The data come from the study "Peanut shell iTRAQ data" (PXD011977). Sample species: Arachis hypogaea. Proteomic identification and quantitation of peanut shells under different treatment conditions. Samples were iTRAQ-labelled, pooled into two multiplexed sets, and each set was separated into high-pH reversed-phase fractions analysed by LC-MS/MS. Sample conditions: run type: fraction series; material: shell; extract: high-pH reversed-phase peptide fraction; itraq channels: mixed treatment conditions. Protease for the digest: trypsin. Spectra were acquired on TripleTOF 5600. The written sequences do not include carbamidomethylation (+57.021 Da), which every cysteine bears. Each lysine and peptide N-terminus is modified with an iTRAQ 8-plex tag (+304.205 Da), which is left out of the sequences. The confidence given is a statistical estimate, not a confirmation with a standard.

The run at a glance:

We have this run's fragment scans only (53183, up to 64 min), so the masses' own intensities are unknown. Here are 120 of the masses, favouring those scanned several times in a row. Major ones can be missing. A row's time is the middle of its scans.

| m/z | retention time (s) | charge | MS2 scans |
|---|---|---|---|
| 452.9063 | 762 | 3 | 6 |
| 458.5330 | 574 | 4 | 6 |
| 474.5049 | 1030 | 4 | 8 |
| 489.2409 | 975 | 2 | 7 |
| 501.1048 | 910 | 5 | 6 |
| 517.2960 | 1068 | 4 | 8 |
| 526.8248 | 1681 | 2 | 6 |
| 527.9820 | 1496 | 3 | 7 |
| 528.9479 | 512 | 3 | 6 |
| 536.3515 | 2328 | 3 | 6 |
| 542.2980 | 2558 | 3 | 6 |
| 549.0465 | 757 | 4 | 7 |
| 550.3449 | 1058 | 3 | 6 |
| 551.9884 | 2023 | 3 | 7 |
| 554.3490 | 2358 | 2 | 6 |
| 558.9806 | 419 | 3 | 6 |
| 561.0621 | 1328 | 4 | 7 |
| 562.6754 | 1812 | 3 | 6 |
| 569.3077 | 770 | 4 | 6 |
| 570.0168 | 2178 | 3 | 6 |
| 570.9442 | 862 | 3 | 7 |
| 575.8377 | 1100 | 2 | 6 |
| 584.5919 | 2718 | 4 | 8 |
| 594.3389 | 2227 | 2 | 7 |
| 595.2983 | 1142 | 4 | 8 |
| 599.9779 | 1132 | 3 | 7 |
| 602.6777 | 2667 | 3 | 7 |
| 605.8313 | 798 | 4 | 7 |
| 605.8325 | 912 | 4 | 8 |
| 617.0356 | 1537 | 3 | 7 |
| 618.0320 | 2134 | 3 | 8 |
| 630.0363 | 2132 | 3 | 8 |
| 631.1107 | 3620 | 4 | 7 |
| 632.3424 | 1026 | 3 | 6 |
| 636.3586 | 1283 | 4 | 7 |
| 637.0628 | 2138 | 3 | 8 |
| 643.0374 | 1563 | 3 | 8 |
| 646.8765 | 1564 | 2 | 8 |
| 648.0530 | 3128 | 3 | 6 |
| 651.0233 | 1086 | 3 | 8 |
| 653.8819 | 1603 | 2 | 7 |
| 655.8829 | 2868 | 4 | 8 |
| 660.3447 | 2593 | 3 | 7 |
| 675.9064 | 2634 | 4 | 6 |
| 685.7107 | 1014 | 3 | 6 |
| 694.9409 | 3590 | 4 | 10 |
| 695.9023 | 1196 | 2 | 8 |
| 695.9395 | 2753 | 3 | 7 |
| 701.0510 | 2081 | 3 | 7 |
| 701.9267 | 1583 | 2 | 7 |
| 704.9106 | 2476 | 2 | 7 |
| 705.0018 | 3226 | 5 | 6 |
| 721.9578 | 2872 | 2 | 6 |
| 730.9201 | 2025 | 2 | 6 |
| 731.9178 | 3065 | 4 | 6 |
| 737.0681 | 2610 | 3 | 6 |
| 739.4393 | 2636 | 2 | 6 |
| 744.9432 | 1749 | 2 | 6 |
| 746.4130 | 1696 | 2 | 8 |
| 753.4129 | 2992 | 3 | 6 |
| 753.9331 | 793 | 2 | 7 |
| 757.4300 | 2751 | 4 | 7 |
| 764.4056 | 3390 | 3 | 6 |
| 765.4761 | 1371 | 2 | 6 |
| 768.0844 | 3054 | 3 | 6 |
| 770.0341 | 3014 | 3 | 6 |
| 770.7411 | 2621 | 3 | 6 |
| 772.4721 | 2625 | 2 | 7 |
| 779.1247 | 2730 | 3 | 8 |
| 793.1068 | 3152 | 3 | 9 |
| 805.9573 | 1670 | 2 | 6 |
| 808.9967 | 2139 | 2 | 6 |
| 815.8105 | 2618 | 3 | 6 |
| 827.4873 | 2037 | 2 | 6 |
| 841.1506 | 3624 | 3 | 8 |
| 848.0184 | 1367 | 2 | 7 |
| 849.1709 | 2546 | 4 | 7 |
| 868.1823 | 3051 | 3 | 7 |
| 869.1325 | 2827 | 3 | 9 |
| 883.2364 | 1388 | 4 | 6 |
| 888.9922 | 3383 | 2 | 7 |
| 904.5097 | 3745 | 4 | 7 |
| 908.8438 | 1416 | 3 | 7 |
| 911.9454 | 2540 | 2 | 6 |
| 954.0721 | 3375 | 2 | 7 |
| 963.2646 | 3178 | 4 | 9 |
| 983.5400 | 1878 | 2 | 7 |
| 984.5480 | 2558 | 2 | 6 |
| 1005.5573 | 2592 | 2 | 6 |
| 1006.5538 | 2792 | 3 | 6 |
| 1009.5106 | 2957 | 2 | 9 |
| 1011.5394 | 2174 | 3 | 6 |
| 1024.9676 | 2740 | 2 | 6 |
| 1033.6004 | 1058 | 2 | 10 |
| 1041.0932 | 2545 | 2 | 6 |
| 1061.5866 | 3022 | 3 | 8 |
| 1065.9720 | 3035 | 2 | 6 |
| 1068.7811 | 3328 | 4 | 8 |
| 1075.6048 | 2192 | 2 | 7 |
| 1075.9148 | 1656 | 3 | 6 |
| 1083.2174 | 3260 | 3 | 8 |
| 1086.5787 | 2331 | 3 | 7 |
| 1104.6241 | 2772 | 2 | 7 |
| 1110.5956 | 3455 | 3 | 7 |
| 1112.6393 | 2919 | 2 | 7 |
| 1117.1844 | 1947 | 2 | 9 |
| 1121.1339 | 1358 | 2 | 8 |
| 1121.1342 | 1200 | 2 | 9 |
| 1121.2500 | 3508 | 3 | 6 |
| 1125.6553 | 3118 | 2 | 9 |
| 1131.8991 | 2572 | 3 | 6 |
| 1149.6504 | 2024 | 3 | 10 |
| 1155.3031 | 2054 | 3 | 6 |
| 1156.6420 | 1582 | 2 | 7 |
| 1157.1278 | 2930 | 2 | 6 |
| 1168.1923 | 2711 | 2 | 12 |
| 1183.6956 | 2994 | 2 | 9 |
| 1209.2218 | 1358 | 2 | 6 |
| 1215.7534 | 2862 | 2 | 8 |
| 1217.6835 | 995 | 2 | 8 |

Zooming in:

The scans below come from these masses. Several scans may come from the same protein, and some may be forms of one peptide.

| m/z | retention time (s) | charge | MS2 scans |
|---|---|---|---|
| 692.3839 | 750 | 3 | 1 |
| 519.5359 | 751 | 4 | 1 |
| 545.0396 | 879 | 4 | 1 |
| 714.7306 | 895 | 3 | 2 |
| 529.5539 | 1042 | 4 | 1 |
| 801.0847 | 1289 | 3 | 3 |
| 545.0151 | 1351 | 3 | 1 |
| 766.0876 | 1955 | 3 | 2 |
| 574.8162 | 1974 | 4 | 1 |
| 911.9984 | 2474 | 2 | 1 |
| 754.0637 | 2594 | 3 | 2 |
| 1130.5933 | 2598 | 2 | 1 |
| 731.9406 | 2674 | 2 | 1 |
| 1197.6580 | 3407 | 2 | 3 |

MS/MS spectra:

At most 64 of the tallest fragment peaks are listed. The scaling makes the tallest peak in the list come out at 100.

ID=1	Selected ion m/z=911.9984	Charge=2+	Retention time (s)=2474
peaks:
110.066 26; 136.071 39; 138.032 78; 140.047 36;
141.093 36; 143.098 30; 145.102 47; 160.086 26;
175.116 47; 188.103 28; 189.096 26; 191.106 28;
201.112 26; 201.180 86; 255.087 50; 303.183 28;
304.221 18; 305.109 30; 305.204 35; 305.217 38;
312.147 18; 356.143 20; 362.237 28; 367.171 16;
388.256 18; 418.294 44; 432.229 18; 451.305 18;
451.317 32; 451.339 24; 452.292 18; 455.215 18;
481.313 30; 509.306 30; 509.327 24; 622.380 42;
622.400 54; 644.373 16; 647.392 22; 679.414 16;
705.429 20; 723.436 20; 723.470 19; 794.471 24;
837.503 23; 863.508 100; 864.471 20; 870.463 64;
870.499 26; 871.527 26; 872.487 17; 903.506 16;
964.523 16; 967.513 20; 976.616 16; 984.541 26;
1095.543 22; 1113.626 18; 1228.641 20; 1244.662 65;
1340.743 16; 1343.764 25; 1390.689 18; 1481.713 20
Ion assignments: no assignments
Putative peptide: unassigned

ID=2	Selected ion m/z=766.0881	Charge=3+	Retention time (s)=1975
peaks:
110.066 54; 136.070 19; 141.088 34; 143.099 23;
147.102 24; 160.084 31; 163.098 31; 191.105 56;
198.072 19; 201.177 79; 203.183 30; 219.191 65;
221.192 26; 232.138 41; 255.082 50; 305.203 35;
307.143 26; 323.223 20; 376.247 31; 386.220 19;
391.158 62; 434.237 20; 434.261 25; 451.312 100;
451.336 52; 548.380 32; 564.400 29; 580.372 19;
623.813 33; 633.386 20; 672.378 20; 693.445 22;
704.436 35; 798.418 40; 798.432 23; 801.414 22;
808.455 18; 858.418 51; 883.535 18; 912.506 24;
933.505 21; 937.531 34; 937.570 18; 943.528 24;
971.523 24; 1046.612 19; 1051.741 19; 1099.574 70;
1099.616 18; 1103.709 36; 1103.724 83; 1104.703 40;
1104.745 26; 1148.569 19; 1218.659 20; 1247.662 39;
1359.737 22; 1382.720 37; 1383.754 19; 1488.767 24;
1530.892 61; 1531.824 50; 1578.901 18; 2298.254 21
Ion assignments: 451.312 y1+, 564.400 y2+, 693.445 y3+, 937.531 y5+, 434.261 b1+, 801.414 b4+, 858.418 b5+, 971.523 b6+, 1099.574 b7+, 623.813 b8++, 1359.737 b9+, 1488.767 b10+
Putative peptide: ETHEGLQFLEDELK
Confidence: 99%
Alternatives: none close
Source protein: glutathione transferase (Ahy_B03g065287, A0A445A1C6)

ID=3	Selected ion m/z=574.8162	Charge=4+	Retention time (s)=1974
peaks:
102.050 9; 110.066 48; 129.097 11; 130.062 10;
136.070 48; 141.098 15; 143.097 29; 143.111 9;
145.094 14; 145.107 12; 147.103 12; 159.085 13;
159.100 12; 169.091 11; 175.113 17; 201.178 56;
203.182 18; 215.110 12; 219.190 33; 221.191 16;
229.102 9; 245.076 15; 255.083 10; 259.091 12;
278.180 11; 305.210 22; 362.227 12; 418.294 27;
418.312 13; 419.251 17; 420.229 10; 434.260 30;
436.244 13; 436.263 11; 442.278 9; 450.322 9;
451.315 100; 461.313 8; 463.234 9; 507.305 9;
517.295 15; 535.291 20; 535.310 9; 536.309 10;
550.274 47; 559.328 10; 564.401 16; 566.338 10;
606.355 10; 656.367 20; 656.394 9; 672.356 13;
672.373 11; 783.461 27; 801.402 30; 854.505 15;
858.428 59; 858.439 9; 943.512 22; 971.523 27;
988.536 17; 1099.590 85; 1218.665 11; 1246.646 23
The same neutral mass as scan 2, at another charge and at about the same time. Shared peaks include that scan's b1+, b4+, b5+, b6+, b7+, y1+ and y2+.
Ion assignments: 451.315 y1+, 564.401 y2+, 434.260 b1+, 535.310 b2+, 672.356 b3+, 801.402 b4+, 858.428 b5+, 971.523 b6+, 1099.590 b7+, 1246.646 b8+, 517.295 b2-H2O+, 507.305 a2+
Putative peptide: ETHEGLQFLEDELK
Confidence: 99%
Alternatives: none close
Source protein: glutathione transferase (Ahy_B03g065287, A0A445A1C6)

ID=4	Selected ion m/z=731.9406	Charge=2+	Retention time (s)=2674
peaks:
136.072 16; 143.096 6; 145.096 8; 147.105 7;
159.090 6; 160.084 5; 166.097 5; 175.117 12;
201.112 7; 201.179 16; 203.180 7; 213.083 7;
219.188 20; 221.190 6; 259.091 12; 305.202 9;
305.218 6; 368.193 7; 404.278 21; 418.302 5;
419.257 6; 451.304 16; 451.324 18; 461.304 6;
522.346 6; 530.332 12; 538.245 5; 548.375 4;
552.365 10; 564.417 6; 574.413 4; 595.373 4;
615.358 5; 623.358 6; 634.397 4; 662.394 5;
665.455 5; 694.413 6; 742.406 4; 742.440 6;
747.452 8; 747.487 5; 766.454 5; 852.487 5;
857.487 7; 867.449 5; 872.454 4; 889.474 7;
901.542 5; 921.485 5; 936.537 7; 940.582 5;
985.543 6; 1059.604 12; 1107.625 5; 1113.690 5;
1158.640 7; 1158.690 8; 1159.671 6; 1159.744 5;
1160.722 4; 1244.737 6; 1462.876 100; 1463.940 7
Ion assignments: 175.117 y1+, 530.332 y4+, 742.406 y6+, 889.474 y7+, 1059.604 y9+, 404.278 b1+, 461.304 b2+, 872.454 y7-NH3+, 985.543 y8-NH3+
Putative peptide: VGLFPDILER
Confidence: 90%
Alternatives: none close
Source protein: Cyclin delta-3 (Ahy_Scaffold1g106933, A0A444WTE4)

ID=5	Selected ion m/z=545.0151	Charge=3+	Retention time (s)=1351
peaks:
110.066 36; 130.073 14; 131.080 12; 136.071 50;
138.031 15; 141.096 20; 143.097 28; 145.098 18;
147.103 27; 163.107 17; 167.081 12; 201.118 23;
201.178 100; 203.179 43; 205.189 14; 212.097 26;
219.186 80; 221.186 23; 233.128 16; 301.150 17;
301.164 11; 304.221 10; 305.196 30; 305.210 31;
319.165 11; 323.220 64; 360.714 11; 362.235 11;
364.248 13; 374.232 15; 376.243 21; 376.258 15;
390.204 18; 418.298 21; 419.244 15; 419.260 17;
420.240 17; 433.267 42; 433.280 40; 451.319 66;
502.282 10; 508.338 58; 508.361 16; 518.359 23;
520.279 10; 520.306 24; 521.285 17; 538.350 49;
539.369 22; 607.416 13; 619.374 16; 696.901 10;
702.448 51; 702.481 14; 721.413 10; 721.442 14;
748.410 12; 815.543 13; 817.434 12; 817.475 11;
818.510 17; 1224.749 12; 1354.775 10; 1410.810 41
Ion assignments: 451.319 y1+, 508.338 y2+, 607.416 y3+, 721.442 y4+, 818.510 y5+, 376.243 b1+, 433.267 b2+, 702.448 b5+, 815.543 b6+, 518.359 a3+
Putative peptide: AGIVGLPNVGK
Confidence: 99%
Alternatives: none close
Source protein: Obg-like ATPase 1 (Ahy_B03g064756, A0A445A0D4)

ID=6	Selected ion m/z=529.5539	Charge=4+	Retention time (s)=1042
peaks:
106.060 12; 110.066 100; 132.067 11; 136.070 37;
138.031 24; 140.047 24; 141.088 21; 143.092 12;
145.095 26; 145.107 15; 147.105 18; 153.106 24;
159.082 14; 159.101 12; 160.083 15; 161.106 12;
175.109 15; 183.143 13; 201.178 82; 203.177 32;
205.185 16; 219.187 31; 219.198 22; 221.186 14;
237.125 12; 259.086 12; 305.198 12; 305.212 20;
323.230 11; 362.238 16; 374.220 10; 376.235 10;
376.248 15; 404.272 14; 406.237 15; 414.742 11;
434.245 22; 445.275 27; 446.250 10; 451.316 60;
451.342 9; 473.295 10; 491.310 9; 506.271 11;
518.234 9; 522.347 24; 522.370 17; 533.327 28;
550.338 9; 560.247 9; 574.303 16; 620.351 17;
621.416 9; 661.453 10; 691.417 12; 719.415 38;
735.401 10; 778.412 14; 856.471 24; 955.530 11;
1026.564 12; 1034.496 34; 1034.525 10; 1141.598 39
Ion assignments: 451.316 y1+, 533.327 b2+, 719.415 b3+, 856.471 b4+, 955.530 b5+, 1026.564 b6+, 1141.598 b7+, 691.417 a3+, 305.212 intact tag
Putative peptide: EVWHVADVPPNDK picked at isotope +1
Confidence: 95%
Alternatives: none close
Source protein: Oxysterol-binding protein (Ahy_B03g068376, A0A445A9I3)

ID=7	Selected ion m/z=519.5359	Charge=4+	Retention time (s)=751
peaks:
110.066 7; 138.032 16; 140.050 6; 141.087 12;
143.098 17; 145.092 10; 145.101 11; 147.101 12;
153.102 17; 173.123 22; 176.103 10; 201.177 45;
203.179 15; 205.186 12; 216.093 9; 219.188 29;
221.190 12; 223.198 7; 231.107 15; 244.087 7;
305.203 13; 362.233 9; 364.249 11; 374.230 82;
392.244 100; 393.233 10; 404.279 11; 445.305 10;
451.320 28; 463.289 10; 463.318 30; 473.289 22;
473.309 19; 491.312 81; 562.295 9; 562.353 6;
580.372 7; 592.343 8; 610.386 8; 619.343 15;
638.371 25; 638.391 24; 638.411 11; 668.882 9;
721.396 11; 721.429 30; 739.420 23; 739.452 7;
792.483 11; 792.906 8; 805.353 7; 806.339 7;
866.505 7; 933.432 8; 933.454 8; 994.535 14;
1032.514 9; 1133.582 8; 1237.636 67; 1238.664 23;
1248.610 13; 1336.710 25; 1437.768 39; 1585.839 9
Ion assignments: 451.320 y1+, 580.372 y2+, 994.535 y5+, 562.295 y6++, 1237.636 y7+, 1336.710 y8+, 1437.768 y9+, 792.906 y10++, 392.244 b1+, 491.312 b2+, 638.391 b3+, 739.420 b4+, 562.353 y2-H2O+, 473.309 b2-H2O+, 721.429 b4-H2O+, 364.249 a1+, 463.318 a2+, 610.386 a3+
Putative peptide: SVFTVNEEEREK
Confidence: 99%
Alternatives: none close
Source protein: glutathione transferase (Ahy_B03g065287, A0A445A1C6)

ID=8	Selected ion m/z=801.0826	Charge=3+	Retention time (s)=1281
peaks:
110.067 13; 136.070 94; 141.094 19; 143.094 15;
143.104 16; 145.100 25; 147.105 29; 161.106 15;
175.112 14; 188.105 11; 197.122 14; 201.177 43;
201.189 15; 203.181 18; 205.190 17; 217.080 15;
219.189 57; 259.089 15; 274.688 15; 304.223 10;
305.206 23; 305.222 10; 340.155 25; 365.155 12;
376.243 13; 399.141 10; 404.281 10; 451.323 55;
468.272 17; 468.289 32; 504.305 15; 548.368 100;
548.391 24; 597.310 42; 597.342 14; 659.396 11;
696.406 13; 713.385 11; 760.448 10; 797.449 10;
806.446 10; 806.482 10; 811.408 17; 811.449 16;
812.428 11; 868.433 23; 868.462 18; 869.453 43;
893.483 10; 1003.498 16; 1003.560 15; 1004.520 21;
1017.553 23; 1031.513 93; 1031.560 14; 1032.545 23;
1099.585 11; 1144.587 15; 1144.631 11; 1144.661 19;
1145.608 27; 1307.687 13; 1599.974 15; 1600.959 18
Ion assignments: 451.323 y1+, 548.368 y2+, 274.688 y2++, 806.446 y4+, 893.483 y5+, 468.272 b1+, 597.310 b2+, 811.408 b4+, 868.433 b5+, 1144.587 b7+, 659.396 y3-H2O+
Putative peptide: YEVDGYIYNSSEEPK
Confidence: 99%
Alternatives: none close
Source protein: a variant or close relative of Oxysterol-binding protein (Ahy_B03g068376, A0A445A9I3)

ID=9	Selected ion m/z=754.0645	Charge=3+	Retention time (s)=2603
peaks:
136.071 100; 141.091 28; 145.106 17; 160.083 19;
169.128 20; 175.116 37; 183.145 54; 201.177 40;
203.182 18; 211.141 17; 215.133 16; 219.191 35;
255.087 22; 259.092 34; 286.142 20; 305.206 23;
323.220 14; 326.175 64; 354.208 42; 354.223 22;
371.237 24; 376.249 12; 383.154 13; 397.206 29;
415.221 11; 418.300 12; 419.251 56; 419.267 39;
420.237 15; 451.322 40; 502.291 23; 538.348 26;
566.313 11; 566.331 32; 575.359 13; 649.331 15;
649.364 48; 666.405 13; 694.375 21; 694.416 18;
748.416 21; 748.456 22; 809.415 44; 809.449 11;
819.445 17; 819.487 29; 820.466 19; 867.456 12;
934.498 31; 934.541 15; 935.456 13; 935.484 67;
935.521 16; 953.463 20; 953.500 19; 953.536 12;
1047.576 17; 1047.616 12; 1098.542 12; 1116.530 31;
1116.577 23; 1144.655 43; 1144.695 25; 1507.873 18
Ion assignments: 175.116 y1+, 371.237 y3+, 748.416 y6+, 819.445 y7+, 934.498 y8+, 1047.576 y9+, 419.251 b1+, 566.331 b2+, 694.375 b3+, 809.415 b4+, 953.463 b6+, 1116.530 b7+, 354.208 y3-NH3+, 935.456 b6-H2O+, 286.142 int(DAV), 397.206 int(PIDA)
Putative peptide: NFQDGSYPIDAVFMPVR
Confidence: 99%
Alternatives: none close
Source protein: DNA-directed RNA polymerase (Ahy_B06g082469, A0A444YNG3)

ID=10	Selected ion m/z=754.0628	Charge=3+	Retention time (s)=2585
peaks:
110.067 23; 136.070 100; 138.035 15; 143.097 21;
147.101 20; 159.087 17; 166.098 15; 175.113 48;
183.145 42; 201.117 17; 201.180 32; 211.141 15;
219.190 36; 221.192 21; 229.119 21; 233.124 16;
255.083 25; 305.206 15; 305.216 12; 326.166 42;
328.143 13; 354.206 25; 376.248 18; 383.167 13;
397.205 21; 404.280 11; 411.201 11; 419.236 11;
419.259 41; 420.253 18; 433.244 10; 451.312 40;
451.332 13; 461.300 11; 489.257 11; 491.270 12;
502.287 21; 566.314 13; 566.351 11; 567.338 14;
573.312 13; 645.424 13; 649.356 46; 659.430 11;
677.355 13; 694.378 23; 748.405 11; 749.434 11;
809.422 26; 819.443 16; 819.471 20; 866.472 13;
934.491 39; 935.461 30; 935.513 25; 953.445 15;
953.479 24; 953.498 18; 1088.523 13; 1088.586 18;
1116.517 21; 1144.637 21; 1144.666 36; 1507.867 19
The same precursor as scan 9 and at about the same time. Recurring here: that scan's b1+, b3+, b4+, b6+, b7+, y6+, y7+ and y8+.
Ion assignments: 502.287 y4+, 649.356 y5+, 748.405 y6+, 819.443 y7+, 934.491 y8+, 1144.637 y10+, 419.259 b1+, 566.314 b2+, 694.378 b3+, 809.422 b4+, 953.479 b6+, 1116.517 b7+, 677.355 b3-NH3+, 935.461 b6-H2O+, 305.216 intact tag
Putative peptide: NFQDGSYPIDAVFMPVR
Confidence: 99%
Alternatives: none close
Source protein: DNA-directed RNA polymerase (Ahy_B06g082469, A0A444YNG3)

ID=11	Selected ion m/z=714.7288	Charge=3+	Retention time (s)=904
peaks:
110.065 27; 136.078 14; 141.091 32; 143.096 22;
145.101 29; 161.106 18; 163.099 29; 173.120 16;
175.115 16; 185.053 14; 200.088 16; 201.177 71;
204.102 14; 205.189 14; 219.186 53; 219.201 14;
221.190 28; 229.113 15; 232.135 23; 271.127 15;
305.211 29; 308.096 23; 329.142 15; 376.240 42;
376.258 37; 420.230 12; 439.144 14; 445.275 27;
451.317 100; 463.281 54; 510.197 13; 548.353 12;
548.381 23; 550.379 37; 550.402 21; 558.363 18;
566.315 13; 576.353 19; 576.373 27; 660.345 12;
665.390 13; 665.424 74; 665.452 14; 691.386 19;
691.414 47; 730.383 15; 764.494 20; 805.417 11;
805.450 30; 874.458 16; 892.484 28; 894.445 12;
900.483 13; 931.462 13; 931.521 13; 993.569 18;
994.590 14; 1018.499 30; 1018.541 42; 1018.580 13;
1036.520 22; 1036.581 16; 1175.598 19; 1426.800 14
Ion assignments: 451.317 y1+, 550.379 y2+, 665.424 y3+, 764.494 y4+, 993.569 y6+, 376.258 b1+, 463.281 b2+, 576.373 b3+, 691.386 b4+, 805.450 b5+, 892.484 b6+, 1036.520 b8+, 445.275 b2-H2O+, 558.363 b3-H2O+, 874.458 b6-H2O+, 931.462 b7-H2O+, 1018.499 b8-H2O+, 548.381 a3+
Putative peptide: ASIDNSGSIDNVDVK
Confidence: 99%
Alternatives: none close
Source protein: Oxysterol-binding protein (Ahy_B03g068376, A0A445A9I3)

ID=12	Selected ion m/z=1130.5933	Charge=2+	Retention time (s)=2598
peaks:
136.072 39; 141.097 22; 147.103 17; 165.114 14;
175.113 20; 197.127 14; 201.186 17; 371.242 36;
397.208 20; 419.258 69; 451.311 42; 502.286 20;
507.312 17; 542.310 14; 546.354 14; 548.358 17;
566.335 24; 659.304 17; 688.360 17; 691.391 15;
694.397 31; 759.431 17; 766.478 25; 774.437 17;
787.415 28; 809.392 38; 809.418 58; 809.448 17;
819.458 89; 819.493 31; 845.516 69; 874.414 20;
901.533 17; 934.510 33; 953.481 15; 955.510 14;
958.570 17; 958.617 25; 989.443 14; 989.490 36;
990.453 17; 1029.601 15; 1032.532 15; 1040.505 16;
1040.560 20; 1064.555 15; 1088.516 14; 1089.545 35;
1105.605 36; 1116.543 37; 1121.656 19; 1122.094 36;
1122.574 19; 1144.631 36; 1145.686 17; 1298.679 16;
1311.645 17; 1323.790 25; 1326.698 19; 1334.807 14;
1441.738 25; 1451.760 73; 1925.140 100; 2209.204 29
Same neutral mass as scan 9, in a different charge state and at about the same time. Shared peaks include that scan's b1+, b2+, b4+, b6+, b7+, y3+, y7+ and y8+.
Ion assignments: 371.242 y3+, 502.286 y4+, 819.458 y7+, 934.510 y8+, 1144.631 y10+, 1451.760 y13+, 419.258 b1+, 566.335 b2+, 694.397 b3+, 809.418 b4+, 953.481 b6+, 1116.543 b7+, 1326.698 b9+, 1298.679 a9+
Putative peptide: NFQDGSYPIDAVFMPVR
Confidence: 99%
Alternatives: none close
Source protein: DNA-directed RNA polymerase (Ahy_B06g082469, A0A444YNG3)

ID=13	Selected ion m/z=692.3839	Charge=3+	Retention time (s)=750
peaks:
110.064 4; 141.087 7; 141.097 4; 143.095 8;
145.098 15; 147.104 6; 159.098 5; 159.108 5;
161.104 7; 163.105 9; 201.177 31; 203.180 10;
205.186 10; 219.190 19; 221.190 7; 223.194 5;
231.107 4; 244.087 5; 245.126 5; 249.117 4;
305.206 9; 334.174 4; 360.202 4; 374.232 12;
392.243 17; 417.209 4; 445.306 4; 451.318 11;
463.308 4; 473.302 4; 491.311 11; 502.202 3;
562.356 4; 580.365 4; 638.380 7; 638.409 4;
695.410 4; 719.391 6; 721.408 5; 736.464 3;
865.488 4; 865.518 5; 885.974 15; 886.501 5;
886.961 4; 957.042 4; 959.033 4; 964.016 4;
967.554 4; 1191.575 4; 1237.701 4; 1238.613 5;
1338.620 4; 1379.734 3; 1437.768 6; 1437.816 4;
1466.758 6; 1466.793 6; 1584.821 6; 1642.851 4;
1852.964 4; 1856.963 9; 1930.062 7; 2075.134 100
The same neutral mass as scan 7, at another charge and at about the same time. The peaks in common include that scan's b1+, b2+, b3+, y1+, y2+ and y9+.
Ion assignments: 451.318 y1+, 580.365 y2+, 736.464 y3+, 865.518 y4+, 1437.768 y9+, 719.391 y9++, 1584.821 y10+, 392.243 b1+, 491.311 b2+, 638.380 b3+, 562.356 y2-H2O+, 473.302 b2-H2O+, 721.408 b4-H2O+, 2075.134 precursor+
Putative peptide: SVFTVNEEEREK
Confidence: 99%
Alternatives: none close
Source protein: glutathione transferase (Ahy_B03g065287, A0A445A1C6)

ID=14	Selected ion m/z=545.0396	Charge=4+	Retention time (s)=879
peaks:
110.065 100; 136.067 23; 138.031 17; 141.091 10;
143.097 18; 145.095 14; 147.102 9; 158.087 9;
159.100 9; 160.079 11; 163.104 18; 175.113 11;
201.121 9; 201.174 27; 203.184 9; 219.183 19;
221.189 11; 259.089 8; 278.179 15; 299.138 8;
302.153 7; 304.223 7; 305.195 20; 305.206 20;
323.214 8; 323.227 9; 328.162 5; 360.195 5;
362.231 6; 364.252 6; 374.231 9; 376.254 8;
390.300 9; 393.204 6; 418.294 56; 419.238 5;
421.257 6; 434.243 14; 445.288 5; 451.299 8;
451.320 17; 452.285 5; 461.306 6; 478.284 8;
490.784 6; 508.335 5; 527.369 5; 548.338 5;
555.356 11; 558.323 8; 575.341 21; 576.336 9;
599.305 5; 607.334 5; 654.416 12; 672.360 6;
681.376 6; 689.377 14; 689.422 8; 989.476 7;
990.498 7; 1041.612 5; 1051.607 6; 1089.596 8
Ion assignments: 421.257 y3+, 478.284 y4+, 575.341 y5+, 689.377 y6+, 989.476 y9+, 418.294 b1+, 555.356 b2+, 278.179 b2++, 654.416 b3+, 490.784 b5++, 1051.607 b6+, 672.360 y6-NH3+, 390.300 a1+, 527.369 a2+
Putative peptide: IHVYYAHGQDNPGFVR
Confidence: 99%
Alternatives: none close
Source protein: CG-1 domain-containing protein (Ahy_A01g001059, A0A445EMA9)

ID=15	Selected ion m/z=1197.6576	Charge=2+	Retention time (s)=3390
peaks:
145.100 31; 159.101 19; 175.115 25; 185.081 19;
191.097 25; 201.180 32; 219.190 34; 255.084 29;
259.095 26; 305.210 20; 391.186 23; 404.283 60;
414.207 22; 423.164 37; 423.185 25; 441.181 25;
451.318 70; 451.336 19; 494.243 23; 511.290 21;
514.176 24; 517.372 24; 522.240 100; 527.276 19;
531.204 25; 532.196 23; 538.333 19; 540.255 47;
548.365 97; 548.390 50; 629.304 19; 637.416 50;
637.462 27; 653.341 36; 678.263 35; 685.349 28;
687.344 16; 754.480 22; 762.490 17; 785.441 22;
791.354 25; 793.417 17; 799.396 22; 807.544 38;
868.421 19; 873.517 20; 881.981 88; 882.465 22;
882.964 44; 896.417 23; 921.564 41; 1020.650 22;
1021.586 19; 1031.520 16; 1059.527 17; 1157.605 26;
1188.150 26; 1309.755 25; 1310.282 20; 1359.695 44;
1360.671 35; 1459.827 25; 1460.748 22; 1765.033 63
Ion assignments: no assignments
Putative peptide: no reliable match

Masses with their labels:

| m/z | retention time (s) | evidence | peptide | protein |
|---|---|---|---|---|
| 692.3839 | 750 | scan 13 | SVFTVNEEEREK | glutathione transferase (A0A445A1C6) |
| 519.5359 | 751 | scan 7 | SVFTVNEEEREK | glutathione transferase (A0A445A1C6) |
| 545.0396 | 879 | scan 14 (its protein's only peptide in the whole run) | IHVYYAHGQDNPGFVR | CG-1 domain-containing protein (A0A445EMA9) (rests on one peptide) |
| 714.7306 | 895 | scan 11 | ASIDNSGSIDNVDVK | Oxysterol-binding protein (A0A445A9I3) |
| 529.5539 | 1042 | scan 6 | EVWHVADVPPNDK picked at isotope +1 | Oxysterol-binding protein (A0A445A9I3) |
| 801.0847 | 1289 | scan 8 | YEVDGYIYNSSEEPK | a variant or close relative of Oxysterol-binding protein (A0A445A9I3) |
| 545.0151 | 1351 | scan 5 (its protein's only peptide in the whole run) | AGIVGLPNVGK | Obg-like ATPase 1 (A0A445A0D4) (rests on one peptide) |
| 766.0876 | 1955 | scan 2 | ETHEGLQFLEDELK | glutathione transferase (A0A445A1C6) |
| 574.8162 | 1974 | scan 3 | ETHEGLQFLEDELK | glutathione transferase (A0A445A1C6) |
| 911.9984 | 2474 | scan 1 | unassigned | - |
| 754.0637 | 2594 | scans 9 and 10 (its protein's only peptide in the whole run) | NFQDGSYPIDAVFMPVR | DNA-directed RNA polymerase (A0A444YNG3) (rests on one peptide) |
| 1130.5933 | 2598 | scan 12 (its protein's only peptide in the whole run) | NFQDGSYPIDAVFMPVR | DNA-directed RNA polymerase (A0A444YNG3) (rests on one peptide) |
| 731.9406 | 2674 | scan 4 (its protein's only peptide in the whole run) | VGLFPDILER | Cyclin delta-3 (A0A444WTE4) (rests on one peptide) |
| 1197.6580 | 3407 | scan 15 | unassigned | - |

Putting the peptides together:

- Scans 2, 3, 7 and 13: 2 peptides of glutathione transferase (Ahy_B03g065287, A0A445A1C6). These scans cover residues 113-124 and 128-141 of its 223 residues.
- Scans 6, 8 and 11: 3 peptides of Oxysterol-binding protein (Ahy_B03g068376, A0A445A9I3) or of its close relatives.